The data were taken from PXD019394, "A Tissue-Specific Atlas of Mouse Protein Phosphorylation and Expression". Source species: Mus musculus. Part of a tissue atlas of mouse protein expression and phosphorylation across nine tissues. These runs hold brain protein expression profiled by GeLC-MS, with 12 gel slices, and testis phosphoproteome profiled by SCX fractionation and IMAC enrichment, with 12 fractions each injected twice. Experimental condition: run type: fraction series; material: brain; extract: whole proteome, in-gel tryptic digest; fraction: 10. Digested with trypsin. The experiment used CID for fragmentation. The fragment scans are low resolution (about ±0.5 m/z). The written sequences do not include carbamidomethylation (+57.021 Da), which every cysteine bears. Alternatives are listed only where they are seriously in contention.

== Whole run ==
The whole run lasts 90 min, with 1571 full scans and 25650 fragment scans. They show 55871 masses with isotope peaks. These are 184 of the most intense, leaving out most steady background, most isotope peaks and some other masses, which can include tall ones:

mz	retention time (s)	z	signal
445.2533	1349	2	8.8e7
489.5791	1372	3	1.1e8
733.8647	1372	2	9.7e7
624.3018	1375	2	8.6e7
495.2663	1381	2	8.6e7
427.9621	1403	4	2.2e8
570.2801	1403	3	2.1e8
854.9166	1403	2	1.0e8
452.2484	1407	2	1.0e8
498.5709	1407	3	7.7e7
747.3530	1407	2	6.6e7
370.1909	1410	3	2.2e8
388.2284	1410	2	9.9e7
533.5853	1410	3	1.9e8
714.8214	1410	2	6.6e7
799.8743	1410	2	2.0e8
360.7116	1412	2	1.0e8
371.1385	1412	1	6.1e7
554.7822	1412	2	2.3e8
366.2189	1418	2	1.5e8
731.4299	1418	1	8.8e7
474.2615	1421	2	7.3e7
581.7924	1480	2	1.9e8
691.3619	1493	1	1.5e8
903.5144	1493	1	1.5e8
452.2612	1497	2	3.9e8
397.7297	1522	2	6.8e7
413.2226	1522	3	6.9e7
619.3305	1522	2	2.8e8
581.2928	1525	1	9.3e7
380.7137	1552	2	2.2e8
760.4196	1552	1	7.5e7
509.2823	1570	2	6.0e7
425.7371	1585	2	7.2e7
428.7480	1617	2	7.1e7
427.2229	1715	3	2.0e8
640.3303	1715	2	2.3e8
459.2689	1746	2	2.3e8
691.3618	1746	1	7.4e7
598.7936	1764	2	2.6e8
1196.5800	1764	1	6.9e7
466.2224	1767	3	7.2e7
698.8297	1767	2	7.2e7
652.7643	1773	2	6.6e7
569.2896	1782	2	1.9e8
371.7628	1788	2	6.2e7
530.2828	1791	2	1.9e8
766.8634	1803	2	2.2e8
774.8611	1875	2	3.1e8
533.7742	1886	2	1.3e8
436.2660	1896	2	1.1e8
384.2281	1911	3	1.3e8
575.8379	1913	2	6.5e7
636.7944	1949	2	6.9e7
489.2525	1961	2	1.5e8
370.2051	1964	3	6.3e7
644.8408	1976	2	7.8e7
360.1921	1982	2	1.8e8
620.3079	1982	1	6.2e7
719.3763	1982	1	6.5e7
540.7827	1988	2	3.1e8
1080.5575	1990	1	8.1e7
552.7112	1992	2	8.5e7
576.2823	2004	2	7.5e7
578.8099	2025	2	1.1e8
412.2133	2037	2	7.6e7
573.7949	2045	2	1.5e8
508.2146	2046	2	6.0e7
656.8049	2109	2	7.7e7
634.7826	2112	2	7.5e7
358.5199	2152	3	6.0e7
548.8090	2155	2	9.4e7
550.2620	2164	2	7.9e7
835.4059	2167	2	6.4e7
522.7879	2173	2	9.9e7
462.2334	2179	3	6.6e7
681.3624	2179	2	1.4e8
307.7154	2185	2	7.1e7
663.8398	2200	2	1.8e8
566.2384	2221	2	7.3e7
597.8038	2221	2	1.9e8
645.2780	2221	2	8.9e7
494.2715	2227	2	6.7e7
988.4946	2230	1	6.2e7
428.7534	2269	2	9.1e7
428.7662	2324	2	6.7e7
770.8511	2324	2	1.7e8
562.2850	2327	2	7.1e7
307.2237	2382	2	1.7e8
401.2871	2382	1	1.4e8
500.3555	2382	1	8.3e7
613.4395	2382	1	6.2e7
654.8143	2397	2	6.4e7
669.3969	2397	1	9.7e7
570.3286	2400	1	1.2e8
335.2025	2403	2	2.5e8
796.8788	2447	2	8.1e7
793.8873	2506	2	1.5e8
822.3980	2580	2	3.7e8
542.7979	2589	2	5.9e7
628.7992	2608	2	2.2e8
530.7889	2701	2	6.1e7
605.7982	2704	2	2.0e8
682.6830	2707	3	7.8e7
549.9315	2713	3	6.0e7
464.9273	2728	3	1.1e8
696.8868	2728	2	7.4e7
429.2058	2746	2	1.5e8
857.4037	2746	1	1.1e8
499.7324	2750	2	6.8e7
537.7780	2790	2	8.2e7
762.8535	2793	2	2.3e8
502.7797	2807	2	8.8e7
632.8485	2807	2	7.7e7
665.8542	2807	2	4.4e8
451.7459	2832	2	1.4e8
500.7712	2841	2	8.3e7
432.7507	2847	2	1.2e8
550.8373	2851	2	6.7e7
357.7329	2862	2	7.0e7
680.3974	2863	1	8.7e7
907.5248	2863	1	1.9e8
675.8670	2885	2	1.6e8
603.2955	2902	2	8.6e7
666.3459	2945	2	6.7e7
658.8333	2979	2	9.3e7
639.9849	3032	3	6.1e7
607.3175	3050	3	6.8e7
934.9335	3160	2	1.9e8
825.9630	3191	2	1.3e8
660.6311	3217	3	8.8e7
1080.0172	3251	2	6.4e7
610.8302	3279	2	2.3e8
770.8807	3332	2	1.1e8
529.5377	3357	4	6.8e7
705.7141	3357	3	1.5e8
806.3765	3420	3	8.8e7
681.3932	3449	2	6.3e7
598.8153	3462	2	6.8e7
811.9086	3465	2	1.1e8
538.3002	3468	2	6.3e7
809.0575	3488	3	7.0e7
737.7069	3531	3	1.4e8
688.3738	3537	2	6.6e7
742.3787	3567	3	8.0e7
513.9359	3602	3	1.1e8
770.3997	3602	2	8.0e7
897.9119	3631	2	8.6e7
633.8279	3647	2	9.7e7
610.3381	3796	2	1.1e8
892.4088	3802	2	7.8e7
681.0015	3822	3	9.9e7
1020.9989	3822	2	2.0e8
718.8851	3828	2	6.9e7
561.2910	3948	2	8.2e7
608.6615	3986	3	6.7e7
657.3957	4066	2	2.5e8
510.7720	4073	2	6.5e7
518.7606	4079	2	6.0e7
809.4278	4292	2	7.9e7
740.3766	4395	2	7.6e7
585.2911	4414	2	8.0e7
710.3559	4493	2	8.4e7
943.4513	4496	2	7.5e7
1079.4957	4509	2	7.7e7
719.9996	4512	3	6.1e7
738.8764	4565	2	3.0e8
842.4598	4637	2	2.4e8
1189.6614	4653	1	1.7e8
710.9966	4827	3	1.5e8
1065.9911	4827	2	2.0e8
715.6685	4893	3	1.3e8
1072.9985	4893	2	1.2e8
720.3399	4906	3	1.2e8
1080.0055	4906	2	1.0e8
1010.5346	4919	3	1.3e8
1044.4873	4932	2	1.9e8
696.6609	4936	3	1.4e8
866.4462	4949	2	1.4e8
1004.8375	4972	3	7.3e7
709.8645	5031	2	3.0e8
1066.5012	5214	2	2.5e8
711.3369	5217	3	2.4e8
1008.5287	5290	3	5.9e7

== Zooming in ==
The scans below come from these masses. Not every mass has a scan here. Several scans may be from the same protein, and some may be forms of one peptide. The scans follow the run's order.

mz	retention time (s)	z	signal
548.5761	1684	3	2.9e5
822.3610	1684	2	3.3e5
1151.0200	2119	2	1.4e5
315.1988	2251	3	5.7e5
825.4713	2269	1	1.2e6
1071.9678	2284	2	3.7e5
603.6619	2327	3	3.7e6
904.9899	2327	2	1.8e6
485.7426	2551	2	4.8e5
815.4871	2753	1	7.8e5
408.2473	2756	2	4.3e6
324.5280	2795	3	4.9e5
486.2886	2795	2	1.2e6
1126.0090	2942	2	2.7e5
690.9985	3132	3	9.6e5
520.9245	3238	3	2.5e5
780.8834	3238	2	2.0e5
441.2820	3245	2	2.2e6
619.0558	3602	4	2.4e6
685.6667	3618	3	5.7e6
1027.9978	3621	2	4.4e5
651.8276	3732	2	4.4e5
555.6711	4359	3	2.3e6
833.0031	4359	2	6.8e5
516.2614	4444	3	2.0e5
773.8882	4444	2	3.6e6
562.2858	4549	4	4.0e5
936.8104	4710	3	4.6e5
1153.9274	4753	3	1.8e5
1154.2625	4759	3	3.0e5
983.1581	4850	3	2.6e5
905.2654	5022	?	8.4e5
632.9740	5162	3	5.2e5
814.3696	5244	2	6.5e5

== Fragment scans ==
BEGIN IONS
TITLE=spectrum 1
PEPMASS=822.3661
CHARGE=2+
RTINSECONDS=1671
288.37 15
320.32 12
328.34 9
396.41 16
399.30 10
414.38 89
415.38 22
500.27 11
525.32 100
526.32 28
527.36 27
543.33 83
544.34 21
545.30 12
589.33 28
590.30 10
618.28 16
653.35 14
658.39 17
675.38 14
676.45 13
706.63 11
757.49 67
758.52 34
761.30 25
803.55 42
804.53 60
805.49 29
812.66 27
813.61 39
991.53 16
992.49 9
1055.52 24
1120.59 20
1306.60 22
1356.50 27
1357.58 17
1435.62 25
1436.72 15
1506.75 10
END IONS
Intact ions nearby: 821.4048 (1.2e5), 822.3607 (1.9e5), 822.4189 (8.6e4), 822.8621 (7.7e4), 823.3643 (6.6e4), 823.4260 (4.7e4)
Proposed sequence: HAESVETEGDGEDLR - fairly high, 90%
Interpreted peaks:
288.37	y2
589.33	y5
590.30	y5 isotope
653.35	b6
761.30	y7
813.61	prec-H2O(2+)
991.53	y9
992.49	y9 isotope
1055.52	b10
1120.59	y10
1306.60	y12
1356.50	b13
1357.58	b13 isotope
1435.62	y13
1436.72	y13 isotope
1506.75	y14

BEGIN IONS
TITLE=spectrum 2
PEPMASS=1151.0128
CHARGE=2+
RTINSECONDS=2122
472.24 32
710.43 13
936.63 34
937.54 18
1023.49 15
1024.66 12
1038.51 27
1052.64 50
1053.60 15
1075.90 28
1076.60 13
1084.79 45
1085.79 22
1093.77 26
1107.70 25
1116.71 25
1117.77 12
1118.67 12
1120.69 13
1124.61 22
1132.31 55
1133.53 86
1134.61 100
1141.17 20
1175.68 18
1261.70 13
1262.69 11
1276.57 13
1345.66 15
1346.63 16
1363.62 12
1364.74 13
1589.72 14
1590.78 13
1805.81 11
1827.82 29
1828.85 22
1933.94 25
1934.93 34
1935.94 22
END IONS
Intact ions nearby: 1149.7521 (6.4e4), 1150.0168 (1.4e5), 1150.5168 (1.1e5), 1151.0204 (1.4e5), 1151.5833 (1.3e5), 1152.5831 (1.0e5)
Proposed sequence: RAEDSYTSQHTSPESEGAPHL picked at isotope +2 - fairly high, 90%
Interpreted peaks:
472.24	b4
710.43	y7
936.63	y9
937.54	y9 isotope
1023.49	y10
1024.66	y10 isotope
1038.51	b9
1084.79	b20(2+)
1124.61	y11
1141.17	prec-H2O(2+)
1175.68	b10
1261.70	y12
1262.69	y12 isotope
1276.57	b11
1345.66	b12-H2O
1346.63	b12-NH3
1363.62	b12
1589.72	b14
1590.78	b14 isotope
1805.81	b16
1827.82	y17
1828.85	y17 isotope
1933.94	b18
1934.93	b18 isotope

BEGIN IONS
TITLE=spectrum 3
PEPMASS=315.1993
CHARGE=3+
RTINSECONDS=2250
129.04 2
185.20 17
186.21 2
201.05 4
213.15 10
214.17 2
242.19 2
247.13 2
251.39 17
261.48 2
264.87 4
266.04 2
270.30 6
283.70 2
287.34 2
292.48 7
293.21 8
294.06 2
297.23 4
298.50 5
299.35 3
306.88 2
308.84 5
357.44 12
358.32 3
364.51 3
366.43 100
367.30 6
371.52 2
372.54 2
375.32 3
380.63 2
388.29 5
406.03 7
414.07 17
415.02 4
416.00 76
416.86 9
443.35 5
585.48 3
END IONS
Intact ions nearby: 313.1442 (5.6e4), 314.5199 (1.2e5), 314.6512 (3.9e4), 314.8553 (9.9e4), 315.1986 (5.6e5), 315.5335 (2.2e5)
Proposed sequence: LVDDILKK - high, 99%
Interpreted peaks:
185.20	a2
213.15	b2
251.39	y4(2+)
308.84	y5(2+)
357.44	y6-H2O(2+)
366.43	y6(2+)
388.29	y3
416.00	y7(2+)
443.35	b4

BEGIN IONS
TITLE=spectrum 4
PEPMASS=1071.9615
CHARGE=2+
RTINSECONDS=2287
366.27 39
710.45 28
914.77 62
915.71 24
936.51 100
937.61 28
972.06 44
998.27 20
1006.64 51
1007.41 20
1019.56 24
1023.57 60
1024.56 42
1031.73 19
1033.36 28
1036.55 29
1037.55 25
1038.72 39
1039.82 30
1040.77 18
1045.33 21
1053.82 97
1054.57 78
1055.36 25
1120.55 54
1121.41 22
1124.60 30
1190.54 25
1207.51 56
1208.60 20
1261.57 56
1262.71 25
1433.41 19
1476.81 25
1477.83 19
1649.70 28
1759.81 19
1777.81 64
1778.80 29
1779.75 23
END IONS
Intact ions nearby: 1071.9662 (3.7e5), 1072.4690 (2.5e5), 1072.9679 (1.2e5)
Proposed sequence: AEDSYTSQHTSPESEGAPHL - high, 99%
Interpreted peaks:
366.27	y3
710.45	y7
914.77	y17(2+)
936.51	y9
937.61	y9 isotope
972.06	y18(2+)
1006.64	b19(2+)
1019.56	b9
1023.57	y10
1024.56	y10 isotope
1036.55	y19(2+)
1120.55	b10
1121.41	b10 isotope
1124.60	y11
1190.54	b11-NH3
1207.51	b11
1208.60	b11 isotope
1261.57	y12
1262.71	y12 isotope
1476.81	y14
1477.83	y14 isotope
1649.70	b15
1759.81	b17-H2O
1777.81	b17
1778.80	b17 isotope

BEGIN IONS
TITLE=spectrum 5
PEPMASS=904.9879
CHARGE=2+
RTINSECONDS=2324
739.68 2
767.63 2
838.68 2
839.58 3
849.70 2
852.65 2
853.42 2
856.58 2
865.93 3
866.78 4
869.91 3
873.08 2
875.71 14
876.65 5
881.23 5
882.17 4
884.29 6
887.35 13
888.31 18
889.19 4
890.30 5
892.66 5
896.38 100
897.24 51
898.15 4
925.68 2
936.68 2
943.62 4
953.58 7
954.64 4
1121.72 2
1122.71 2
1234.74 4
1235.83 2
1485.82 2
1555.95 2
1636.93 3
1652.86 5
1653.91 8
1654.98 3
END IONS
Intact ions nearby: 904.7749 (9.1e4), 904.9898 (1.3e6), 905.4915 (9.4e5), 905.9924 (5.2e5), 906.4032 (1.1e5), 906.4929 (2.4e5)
Proposed sequence: RPAGGSLGAVSPALSGGQAR - fairly high, 90%
Interpreted peaks:
767.63	b9
839.58	y9-NH3
856.58	y9
896.38	prec-H2O(2+)
936.68	b11-NH3
943.62	y10
953.58	b11
954.64	b11 isotope
1121.72	b13
1234.74	b14
1235.83	b14 isotope
1555.95	y18
1652.86	y19

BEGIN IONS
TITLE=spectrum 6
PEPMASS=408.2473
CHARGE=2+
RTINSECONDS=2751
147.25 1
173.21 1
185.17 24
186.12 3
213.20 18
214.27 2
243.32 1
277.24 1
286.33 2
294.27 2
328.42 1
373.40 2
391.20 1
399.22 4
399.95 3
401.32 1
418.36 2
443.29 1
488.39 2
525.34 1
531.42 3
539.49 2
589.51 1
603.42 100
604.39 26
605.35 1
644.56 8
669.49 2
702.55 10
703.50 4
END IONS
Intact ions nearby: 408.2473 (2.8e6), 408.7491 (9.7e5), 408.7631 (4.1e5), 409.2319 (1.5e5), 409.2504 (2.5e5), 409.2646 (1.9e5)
Proposed sequence: LVDDILK - high, 99%
Interpreted peaks:
147.25	y1
185.17	a2
213.20	b2
373.40	y3
399.22	prec-H2O(2+)
603.42	y5
604.39	y5 isotope
669.49	b6
702.55	y6
703.50	y6 isotope

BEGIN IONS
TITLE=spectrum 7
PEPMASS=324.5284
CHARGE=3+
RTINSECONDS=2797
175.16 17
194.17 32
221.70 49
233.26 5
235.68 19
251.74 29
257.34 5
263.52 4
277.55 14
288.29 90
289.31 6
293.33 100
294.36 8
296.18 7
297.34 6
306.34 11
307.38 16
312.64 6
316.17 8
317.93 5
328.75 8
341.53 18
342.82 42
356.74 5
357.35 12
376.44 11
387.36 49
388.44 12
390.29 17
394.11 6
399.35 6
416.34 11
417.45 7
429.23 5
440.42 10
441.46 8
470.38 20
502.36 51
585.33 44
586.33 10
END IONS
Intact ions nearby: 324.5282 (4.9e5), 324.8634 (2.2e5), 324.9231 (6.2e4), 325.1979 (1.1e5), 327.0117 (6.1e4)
Proposed sequence: KMPLDVLR - high, 99%
Interpreted peaks:
175.16	y1
194.17	y3(2+)
235.68	b4(2+)
251.74	y4(2+)
288.29	y2
293.33	b5(2+)
342.82	b6(2+)
356.74	y6(2+)
387.36	y3
388.44	y3 isotope
390.29	b7-H2O(2+)
399.35	b7(2+)
470.38	b4
502.36	y4
585.33	b5
586.33	b5 isotope

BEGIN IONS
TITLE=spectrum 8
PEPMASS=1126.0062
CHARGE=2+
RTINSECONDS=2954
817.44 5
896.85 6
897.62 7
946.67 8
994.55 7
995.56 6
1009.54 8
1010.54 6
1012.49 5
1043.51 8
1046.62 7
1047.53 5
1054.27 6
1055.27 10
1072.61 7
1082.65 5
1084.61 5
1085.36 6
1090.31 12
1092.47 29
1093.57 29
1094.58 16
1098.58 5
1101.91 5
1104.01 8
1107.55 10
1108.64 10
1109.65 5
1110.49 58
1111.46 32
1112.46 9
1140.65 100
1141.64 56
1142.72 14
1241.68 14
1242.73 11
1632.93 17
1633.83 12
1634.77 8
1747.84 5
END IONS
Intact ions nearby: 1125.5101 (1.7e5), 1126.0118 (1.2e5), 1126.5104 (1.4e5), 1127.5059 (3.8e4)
Proposed sequence: AAGEECPM(ox)FTPPGGETVEQVK picked at isotope +1 - fairly high, 90%
Interpreted peaks:
946.67	y9
1009.54	b9
1010.54	b9 isotope
1043.51	y10
1090.31	y20(2+)
1092.47	b10-H2O
1110.49	b10
1111.46	b10 isotope
1140.65	y11
1141.64	y11 isotope
1241.68	y12
1242.73	y12 isotope
1632.93	y15
1633.83	y15 isotope
1747.84	b17

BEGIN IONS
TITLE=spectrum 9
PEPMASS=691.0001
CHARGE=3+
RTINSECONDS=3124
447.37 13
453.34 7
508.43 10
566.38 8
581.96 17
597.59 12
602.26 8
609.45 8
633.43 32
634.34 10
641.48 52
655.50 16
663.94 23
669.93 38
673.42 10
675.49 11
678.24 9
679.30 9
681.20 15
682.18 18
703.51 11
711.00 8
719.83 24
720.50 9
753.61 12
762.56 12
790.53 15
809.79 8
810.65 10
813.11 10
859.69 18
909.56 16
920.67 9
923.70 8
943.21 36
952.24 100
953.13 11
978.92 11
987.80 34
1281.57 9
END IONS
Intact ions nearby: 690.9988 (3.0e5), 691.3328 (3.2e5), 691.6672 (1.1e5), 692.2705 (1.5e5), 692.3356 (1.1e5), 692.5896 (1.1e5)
Proposed sequence: PAGGAVLHSPGAM(ox)FEWGSQR - high, 99%
Interpreted peaks:
447.37	y4
453.34	b6
508.43	b12(2+)
566.38	b7
581.96	b13(2+)
633.43	y5
634.34	y5 isotope
641.48	y11(2+)
655.50	b14(2+)
675.49	a8
703.51	b8
711.00	b15-H2O(2+)
719.83	b15(2+)
753.61	y13(2+)
762.56	y6 or a9
790.53	b9
809.79	y14(2+)
813.11	b16(2+)
859.69	y15(2+)
909.56	y7
923.70	y17(2+)
943.21	y18-H2O(2+)
952.24	y18(2+)
987.80	y19(2+)
1281.57	y11

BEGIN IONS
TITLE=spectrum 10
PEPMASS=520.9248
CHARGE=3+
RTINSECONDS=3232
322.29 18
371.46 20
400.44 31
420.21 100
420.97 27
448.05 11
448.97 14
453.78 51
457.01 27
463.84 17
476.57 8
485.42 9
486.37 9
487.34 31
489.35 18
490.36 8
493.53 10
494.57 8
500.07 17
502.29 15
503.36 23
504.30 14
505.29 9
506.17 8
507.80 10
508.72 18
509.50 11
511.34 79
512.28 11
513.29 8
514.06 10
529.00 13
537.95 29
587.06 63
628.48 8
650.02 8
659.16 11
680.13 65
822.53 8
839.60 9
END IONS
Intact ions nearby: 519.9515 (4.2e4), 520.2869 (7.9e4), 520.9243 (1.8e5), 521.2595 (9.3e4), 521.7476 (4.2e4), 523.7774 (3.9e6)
Proposed sequence: DSWEMLGVRPGASR - high, 99%
Interpreted peaks:
322.29	y6(2+)
400.44	y8(2+)
453.78	y12(3+)
457.01	y9(2+)
487.34	y5
537.95	b9(2+)
587.06	y11(2+)
680.13	y12(2+)

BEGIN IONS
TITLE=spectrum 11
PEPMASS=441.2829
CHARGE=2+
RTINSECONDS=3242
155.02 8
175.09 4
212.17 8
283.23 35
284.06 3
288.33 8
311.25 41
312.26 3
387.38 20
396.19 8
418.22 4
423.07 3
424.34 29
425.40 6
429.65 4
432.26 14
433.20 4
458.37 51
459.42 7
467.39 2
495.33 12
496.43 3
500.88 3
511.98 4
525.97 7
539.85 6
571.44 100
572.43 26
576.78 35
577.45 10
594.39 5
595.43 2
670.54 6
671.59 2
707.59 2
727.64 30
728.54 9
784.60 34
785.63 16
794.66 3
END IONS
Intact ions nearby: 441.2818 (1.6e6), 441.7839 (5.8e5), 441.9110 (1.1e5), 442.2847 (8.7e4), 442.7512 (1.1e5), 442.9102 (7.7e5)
Proposed sequence: PGGVLAVLR - high, 99%
Interpreted peaks:
155.02	b2
175.09	y1
212.17	b3
288.33	y2
311.25	b4
387.38	y3
424.34	b5
425.40	b5 isotope
432.26	prec-H2O(2+)
458.37	y4
459.42	y4 isotope
467.39	a6
495.33	b6
496.43	b6 isotope
571.44	y5
572.43	y5 isotope
577.45	b7-NH3
594.39	b7
595.43	b7 isotope
670.54	y6
671.59	y6 isotope
707.59	b8
727.64	y7
728.54	y7 isotope
784.60	y8
785.63	y8 isotope

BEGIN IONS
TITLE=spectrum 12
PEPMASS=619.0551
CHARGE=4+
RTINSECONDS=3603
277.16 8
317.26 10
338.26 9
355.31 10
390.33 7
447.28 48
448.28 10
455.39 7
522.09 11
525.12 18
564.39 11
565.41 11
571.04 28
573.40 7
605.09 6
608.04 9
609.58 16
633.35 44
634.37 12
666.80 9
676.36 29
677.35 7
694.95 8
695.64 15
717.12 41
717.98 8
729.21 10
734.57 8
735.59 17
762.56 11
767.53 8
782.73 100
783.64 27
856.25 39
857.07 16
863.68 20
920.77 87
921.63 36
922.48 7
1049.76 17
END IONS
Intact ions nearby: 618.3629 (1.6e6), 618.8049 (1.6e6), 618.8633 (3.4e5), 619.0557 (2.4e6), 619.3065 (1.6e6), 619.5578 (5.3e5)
Proposed sequence: N(deam)FRPAGGAVLHSPGAMFEWGSQR - low, 45%; or NFRPAGGAVLHSPGAMFEWGSQR picked at isotope +1 - very low, 35%
The extra dalton could be deamidation or an isotope peak.
Interpreted peaks, taking the likeliest candidate:
317.26	y5(2+)
390.33	y3
447.28	y4
448.28	y4 isotope
455.39	y7(2+)
633.35	y5
634.37	y5 isotope
695.64	b20(3+)
717.12	b15(2+)
762.56	y6
782.73	b16(2+)
856.25	b17(2+)
920.77	b18(2+)

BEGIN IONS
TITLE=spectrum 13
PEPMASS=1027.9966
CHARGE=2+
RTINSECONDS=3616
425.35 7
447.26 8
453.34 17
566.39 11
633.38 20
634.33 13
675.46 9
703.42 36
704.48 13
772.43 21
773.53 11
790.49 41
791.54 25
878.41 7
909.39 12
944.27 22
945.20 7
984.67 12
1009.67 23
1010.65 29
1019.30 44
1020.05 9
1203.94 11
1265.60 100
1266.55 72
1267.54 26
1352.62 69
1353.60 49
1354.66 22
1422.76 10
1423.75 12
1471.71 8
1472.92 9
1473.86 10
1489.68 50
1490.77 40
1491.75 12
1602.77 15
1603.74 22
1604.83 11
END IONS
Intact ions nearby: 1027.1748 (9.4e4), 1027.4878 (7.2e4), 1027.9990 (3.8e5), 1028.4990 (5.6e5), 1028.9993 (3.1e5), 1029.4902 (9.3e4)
Against scan 9, this peptide measures about 16.00 Da lighter. Shared peaks include that scan's b6, b7, b8, b9, y4, y5 and y7. Shifted by that mass, divided by the ion's charge: scan 9's y11 to 1265.60, y18(2+) to 944.27.
Proposed sequence: PAGGAVLHSPGAMFEWGSQR - fairly high, 90%
Interpreted peaks:
425.35	a6
447.26	y4
453.34	b6
566.39	b7
633.38	y5
675.46	a8
703.42	b8
704.48	b8 isotope
772.43	b9-H2O
773.53	b9-H2O isotope
790.49	b9
791.54	b9 isotope
909.39	y7
944.27	y18(2+)
1019.30	prec-H2O(2+)
1265.60	y11
1266.55	y11 isotope
1352.62	y12
1353.60	y12 isotope
1422.76	b15
1471.71	y13-H2O
1489.68	y13
1490.77	y13 isotope
1602.77	y14

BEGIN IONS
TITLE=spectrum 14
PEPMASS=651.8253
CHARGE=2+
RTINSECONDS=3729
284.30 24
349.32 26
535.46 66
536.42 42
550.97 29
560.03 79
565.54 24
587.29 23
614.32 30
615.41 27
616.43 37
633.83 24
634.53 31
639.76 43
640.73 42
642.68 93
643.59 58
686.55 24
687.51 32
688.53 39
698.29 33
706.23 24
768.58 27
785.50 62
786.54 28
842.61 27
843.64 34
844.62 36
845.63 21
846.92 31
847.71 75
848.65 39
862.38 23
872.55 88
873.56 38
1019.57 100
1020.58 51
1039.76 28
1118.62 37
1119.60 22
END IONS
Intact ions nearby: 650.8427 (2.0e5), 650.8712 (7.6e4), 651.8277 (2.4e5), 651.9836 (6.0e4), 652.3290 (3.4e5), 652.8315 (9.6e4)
Proposed sequence: IAVFSSYWSSR - high, 99%
Interpreted peaks:
284.30	b3
349.32	y3
535.46	y4
550.97	y9-H2O(2+)
560.03	y9(2+)
642.68	prec-H2O(2+)
698.29	y5
768.58	b7
785.50	y6
786.54	y6 isotope
872.55	y7
873.56	y7 isotope
1019.57	y8
1020.58	y8 isotope
1118.62	y9
1119.60	y9 isotope

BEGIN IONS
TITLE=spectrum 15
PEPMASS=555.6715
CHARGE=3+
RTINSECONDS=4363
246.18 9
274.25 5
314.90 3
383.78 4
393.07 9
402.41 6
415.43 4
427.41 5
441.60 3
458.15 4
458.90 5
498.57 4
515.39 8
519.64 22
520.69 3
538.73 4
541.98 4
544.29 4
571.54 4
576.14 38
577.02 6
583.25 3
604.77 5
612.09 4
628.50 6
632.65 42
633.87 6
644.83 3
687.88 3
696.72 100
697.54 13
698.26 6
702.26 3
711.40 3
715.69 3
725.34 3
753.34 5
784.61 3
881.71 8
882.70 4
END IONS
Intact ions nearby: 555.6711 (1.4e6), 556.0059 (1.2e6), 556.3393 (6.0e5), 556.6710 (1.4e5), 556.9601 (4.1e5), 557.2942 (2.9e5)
Proposed sequence: CLQLLRPGGVLAVLR - high, 99%
Interpreted peaks:
246.18	a2
274.25	b2
393.07	y8(2+) or b6(2+)
402.41	b3
515.39	b4
519.64	y10(2+)
571.54	y5
576.14	y11(2+)
628.50	b5
632.65	y12(2+)
696.72	y13(2+)
753.34	y14(2+)
881.71	y9 or b7

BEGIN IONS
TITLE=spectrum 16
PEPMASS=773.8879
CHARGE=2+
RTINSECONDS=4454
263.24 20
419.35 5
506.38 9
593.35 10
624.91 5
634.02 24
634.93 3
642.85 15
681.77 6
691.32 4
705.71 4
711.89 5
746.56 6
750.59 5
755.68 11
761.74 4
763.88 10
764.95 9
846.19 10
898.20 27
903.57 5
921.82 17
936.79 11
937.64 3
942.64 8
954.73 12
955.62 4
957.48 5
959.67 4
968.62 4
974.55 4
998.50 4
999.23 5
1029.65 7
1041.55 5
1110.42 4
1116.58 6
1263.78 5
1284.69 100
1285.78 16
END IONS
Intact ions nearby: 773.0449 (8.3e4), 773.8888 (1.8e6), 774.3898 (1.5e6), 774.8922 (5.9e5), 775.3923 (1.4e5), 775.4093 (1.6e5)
Relative to scan 14, this peptide measures about 244.13 Da heavier. Moved by the same mass: that scan's y3 to 593.35 (y5 here), y5 to 942.64 (y7 here), y6 to 1029.65 (y8 here), y7 to 1116.58 (y9 here), y8 to 1263.78 (y10 here).
Proposed sequence: IAVFSSYWSSRPF - high, 99%
Interpreted peaks:
263.24	y2
419.35	y3
506.38	y4
593.35	y5
634.02	b11-H2O(2+)
642.85	b11(2+)
750.59	b7-H2O
942.64	y7
954.73	b8
955.62	b8 isotope
1029.65	y8
1041.55	b9
1116.58	y9
1263.78	y10
1284.69	b11
1285.78	b11 isotope

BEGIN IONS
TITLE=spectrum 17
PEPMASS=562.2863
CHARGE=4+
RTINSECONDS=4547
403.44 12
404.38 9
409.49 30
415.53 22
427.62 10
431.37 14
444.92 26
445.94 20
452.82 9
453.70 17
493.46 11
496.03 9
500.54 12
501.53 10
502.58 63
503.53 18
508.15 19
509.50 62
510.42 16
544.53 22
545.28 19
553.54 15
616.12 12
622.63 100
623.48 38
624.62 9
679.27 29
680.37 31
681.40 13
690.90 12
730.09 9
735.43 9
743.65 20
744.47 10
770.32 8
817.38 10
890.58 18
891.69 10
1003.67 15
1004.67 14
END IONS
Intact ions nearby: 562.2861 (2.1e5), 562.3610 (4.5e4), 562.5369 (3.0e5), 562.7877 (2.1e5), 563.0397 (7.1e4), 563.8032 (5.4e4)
Proposed sequence: LFHSFEELLLEAHGDYGLR - high, 99%
Interpreted peaks:
409.49	y7(2+) or y11-H2O(3+)
444.92	y8(2+)
502.58	b8(2+)
509.50	y9(2+)
622.63	y11(2+)
623.48	y5
624.62	y5 isotope
679.27	y12(2+)
743.65	y13(2+)
890.58	b7
891.69	b7 isotope
1003.67	b8

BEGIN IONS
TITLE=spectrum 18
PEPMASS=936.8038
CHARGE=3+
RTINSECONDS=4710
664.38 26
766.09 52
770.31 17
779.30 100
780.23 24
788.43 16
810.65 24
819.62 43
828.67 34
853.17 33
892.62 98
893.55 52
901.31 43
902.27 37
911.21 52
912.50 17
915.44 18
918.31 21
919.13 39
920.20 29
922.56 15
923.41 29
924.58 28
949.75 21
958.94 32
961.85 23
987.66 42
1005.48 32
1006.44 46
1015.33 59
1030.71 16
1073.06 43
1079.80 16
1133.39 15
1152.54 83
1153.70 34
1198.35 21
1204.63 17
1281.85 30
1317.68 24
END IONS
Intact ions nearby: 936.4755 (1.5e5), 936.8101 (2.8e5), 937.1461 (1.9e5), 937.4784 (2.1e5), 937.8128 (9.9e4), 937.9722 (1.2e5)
Proposed sequence: DKLELSSITPN(deam)TGISVFIIDCEEAR - medium, 75%
Interpreted peaks:
664.38	y5
779.30	y6
780.23	y6 isotope
892.62	y7
893.55	y7 isotope
958.94	b18(2+)
961.85	y17(2+)
987.66	b9
1005.48	y8
1073.06	b20(2+)
1152.54	y9
1153.70	y9 isotope
1317.68	b24(2+)

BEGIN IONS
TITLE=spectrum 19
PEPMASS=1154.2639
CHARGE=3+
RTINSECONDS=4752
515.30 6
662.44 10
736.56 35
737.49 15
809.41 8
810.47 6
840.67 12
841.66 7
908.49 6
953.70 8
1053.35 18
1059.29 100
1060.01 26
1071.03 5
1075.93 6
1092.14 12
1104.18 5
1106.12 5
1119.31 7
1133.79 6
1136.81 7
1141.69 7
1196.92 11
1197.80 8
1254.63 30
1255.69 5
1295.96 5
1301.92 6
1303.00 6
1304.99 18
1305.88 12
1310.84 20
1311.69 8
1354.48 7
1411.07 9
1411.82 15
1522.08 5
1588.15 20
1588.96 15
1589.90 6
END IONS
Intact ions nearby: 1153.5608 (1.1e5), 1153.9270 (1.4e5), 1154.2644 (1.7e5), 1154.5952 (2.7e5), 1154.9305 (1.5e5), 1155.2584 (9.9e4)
Proposed sequence: DAVPTGVLVTN(deam)GDYDREQFADN(deam)QIPLLVIGTK - very low, 30%; or DAVPTGVLVTN(deam)GDYDREQ(deam)FADNQIPLLVIGTK - very low, 15%; or DAVPTGVLVTN(deam)GDYDREQFADNQ(deam)IPLLVIGTK - very low, 15%; or DAVPTGVLVTNGDYDREQ(deam)FADN(deam)QIPLLVIGTK - very low, 10%
Same sequence; the site is what is uncertain.
Interpreted peaks, taking the likeliest candidate:
840.67	y8
841.66	y8 isotope
1059.29	y29(3+)
1075.93	b20(2+)
1196.92	y11
1197.80	y11 isotope
1254.63	b23(2+) or y22(2+)
1304.99	y23(2+)
1411.07	y25(2+)
1588.15	y29(2+)

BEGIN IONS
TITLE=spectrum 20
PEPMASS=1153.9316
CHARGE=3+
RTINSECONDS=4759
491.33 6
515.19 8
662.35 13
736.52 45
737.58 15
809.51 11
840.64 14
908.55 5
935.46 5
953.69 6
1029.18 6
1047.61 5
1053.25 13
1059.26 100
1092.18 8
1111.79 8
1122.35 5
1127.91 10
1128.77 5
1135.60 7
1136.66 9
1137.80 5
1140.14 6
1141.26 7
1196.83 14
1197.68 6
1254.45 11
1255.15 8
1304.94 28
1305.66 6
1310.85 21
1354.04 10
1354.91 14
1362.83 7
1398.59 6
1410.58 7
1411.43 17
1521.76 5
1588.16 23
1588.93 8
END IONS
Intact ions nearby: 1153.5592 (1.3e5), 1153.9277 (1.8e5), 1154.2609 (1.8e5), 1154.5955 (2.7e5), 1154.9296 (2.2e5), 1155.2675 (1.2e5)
Proposed sequence: DAVPTGVLVTN(deam)GDYDREQFADNQIPLLVIGTK - very low, 35%
Interpreted peaks:
840.64	y8
1029.18	y18(2+)
1059.26	y29(3+)
1092.18	y30(3+)
1196.83	y21(2+)
1254.45	y22(2+) or b23(2+)
1304.94	y23(2+)
1310.85	y12 or b24(2+)
1354.04	y24(2+)
1410.58	y25(2+)
1521.76	b28(2+)
1588.16	y29(2+)

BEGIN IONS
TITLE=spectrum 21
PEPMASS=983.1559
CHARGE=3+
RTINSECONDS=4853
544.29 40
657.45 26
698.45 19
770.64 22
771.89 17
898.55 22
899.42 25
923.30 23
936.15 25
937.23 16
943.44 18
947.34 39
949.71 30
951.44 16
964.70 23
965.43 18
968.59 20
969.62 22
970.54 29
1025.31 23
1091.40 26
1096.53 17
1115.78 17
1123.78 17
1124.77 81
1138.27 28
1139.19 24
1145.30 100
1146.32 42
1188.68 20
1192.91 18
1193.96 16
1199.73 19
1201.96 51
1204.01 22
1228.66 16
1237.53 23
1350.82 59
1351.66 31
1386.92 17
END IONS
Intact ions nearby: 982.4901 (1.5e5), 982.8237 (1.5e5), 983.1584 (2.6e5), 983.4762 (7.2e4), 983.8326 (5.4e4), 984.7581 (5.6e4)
Proposed sequence: LLTLEQPQGDSM(ox)MTCEQAQLLANLAR - low, 45%; or LLTLEQPQGDSMM(ox)TCEQAQLLANLAR - low, 40%
Same sequence; the site is what is uncertain.
Interpreted peaks, taking the likeliest candidate:
544.29	y5
657.45	y6
698.45	b6
770.64	y7
898.55	y8
969.62	y9

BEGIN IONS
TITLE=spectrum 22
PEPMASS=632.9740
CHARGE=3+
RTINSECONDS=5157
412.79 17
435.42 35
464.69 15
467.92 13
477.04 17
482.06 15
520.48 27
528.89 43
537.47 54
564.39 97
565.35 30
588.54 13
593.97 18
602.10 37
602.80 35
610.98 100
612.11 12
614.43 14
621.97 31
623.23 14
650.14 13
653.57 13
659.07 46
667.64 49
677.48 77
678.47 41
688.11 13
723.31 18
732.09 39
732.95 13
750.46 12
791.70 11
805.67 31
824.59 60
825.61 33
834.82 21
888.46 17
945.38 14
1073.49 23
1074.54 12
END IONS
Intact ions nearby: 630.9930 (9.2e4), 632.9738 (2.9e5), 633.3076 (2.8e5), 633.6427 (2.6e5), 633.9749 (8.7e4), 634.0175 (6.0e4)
Proposed sequence: NDYHMNLGQFLEFLR - high, 99%
Interpreted peaks:
412.79	y6(2+)
435.42	y3
467.92	y7-H2O(2+)
477.04	y7(2+)
537.47	b9(2+)
564.39	y4
565.35	y4 isotope
610.98	b10(2+)
667.64	b11(2+)
677.48	y5
678.47	y5 isotope
732.09	b12(2+)
805.67	b13(2+)
824.59	y6
825.61	y6 isotope
834.82	y13(2+)
888.46	b7
945.38	b8
1073.49	b9
1074.54	b9 isotope

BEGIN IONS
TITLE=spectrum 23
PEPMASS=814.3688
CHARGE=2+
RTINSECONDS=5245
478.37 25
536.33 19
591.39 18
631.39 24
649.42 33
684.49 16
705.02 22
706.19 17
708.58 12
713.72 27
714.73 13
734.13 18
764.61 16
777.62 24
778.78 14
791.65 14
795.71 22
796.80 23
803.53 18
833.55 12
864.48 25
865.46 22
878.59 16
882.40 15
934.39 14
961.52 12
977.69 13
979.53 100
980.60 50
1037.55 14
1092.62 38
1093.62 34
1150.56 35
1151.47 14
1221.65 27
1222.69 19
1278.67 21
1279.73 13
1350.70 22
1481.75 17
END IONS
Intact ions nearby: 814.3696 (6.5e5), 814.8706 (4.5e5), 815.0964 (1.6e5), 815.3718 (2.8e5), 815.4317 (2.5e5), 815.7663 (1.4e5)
Proposed sequence: DSFDALDSWLAEMK - high, 99%
Interpreted peaks:
478.37	y4
536.33	b5
591.39	y5
631.39	b6-H2O
649.42	b6
713.72	y12(2+)
777.62	y6
778.78	y6 isotope
864.48	y7
961.52	y8-H2O
979.53	y8
980.60	y8 isotope
1037.55	b9
1092.62	y9
1093.62	y9 isotope
1150.56	b10
1151.47	b10 isotope
1221.65	b11
1222.69	b11 isotope
1278.67	y11
1279.73	y11 isotope
1350.70	b12
1481.75	b13

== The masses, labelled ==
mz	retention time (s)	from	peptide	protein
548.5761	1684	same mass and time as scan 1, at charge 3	HAESVETEGDGEDLR	Rwdd2a
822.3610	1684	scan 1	HAESVETEGDGEDLR	Rwdd2a
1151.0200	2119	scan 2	RAEDSYTSQHTSPESEGAPHL picked at isotope +2	Eps8l2
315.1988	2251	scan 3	LVDDILKK	Rab12
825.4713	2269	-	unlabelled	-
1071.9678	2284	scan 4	AEDSYTSQHTSPESEGAPHL	Eps8l2
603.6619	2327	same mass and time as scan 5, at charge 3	RPAGGSLGAVSPALSGGQAR	Rab12
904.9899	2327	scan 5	RPAGGSLGAVSPALSGGQAR	Rab12
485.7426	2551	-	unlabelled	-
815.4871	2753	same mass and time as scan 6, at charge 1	LVDDILK	Rab12
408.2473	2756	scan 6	LVDDILK	Rab12
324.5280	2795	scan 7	KMPLDVLR	Rab12
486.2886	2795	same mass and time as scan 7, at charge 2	KMPLDVLR	Rab12
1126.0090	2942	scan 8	AAGEECPM(ox)FTPPGGETVEQVK picked at isotope +1	Tigar
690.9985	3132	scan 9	PAGGAVLHSPGAM(ox)FEWGSQR	Rogdi
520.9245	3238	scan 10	DSWEMLGVRPGASR	Dnajc27
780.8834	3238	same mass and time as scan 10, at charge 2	DSWEMLGVRPGASR	Dnajc27
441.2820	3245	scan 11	PGGVLAVLR	Comtd1
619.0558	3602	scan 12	N(deam)FRPAGGAVLHSPGAMFEWGSQR (only a guess)	Rogdi, if the peptide is right
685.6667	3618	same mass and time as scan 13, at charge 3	PAGGAVLHSPGAMFEWGSQR	Rogdi
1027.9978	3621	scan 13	PAGGAVLHSPGAMFEWGSQR	Rogdi
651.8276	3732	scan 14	IAVFSSYWSSR	Rogdi
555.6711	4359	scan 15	CLQLLRPGGVLAVLR	Comtd1
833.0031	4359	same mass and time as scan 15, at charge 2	CLQLLRPGGVLAVLR	Comtd1
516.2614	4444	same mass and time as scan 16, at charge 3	IAVFSSYWSSRPF	Rogdi
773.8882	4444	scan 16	IAVFSSYWSSRPF	Rogdi
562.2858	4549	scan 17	LFHSFEELLLEAHGDYGLR	Rwdd2a
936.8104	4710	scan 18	DKLELSSITPN(deam)TGISVFIIDCEEAR (uncertain)	Tigar, if the peptide is right
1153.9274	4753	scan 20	DAVPTGVLVTN(deam)GDYDREQFADNQIPLLVIGTK (only a guess)	Rabl3, if the peptide is right
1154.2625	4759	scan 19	DAVPTGVLVTN(deam)GDYDREQFADN(deam)QIPLLVIGTK (only a guess)	Rabl3, if the peptide is right
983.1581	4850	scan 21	LLTLEQPQGDSM(ox)MTCEQAQLLANLAR (site uncertain)	Comtd1
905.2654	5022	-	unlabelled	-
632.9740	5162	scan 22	NDYHMNLGQFLEFLR	Rwdd2a
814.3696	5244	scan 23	DSFDALDSWLAEMK	Dnajc27

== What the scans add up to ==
- Scans 1, 17 and 22: 3 peptides of RWD domain-containing protein 2A (Rwdd2a, Q9D9S3). These scans cover residues 223-271 of its 292 residues.
- Scans 2 and 4: 2 peptides of Epidermal growth factor receptor kinase substrate 8-like protein 2 (Eps8l2, Q99K30). These scans cover residues 709-729 of its 729 residues.
- Scans 3, 5, 6 and 7: 4 peptides of Ras-related protein Rab-12 (Rab12, P35283). These scans cover residues 10-29 and 199-213 of its 243 residues.
- Scans 9, 13, 14 and 16: 3 peptides of Protein rogdi homolog (Rogdi, Q3TDK6). These scans cover residues 219-238 and 275-287 of its 287 residues. Scan 12 may belong here too.
- Scans 10 and 23: 2 peptides of DnaJ homolog subfamily C member 27 (Dnajc27, Q8CFP6). These scans cover residues 102-115 and 217-230 of its 273 residues.
- Scans 11, 15 and 21: 3 peptides of Catechol O-methyltransferase domain-containing protein 1 (Comtd1, Q8BIG7). These scans cover residues 74-99 and 198-212 of its 262 residues.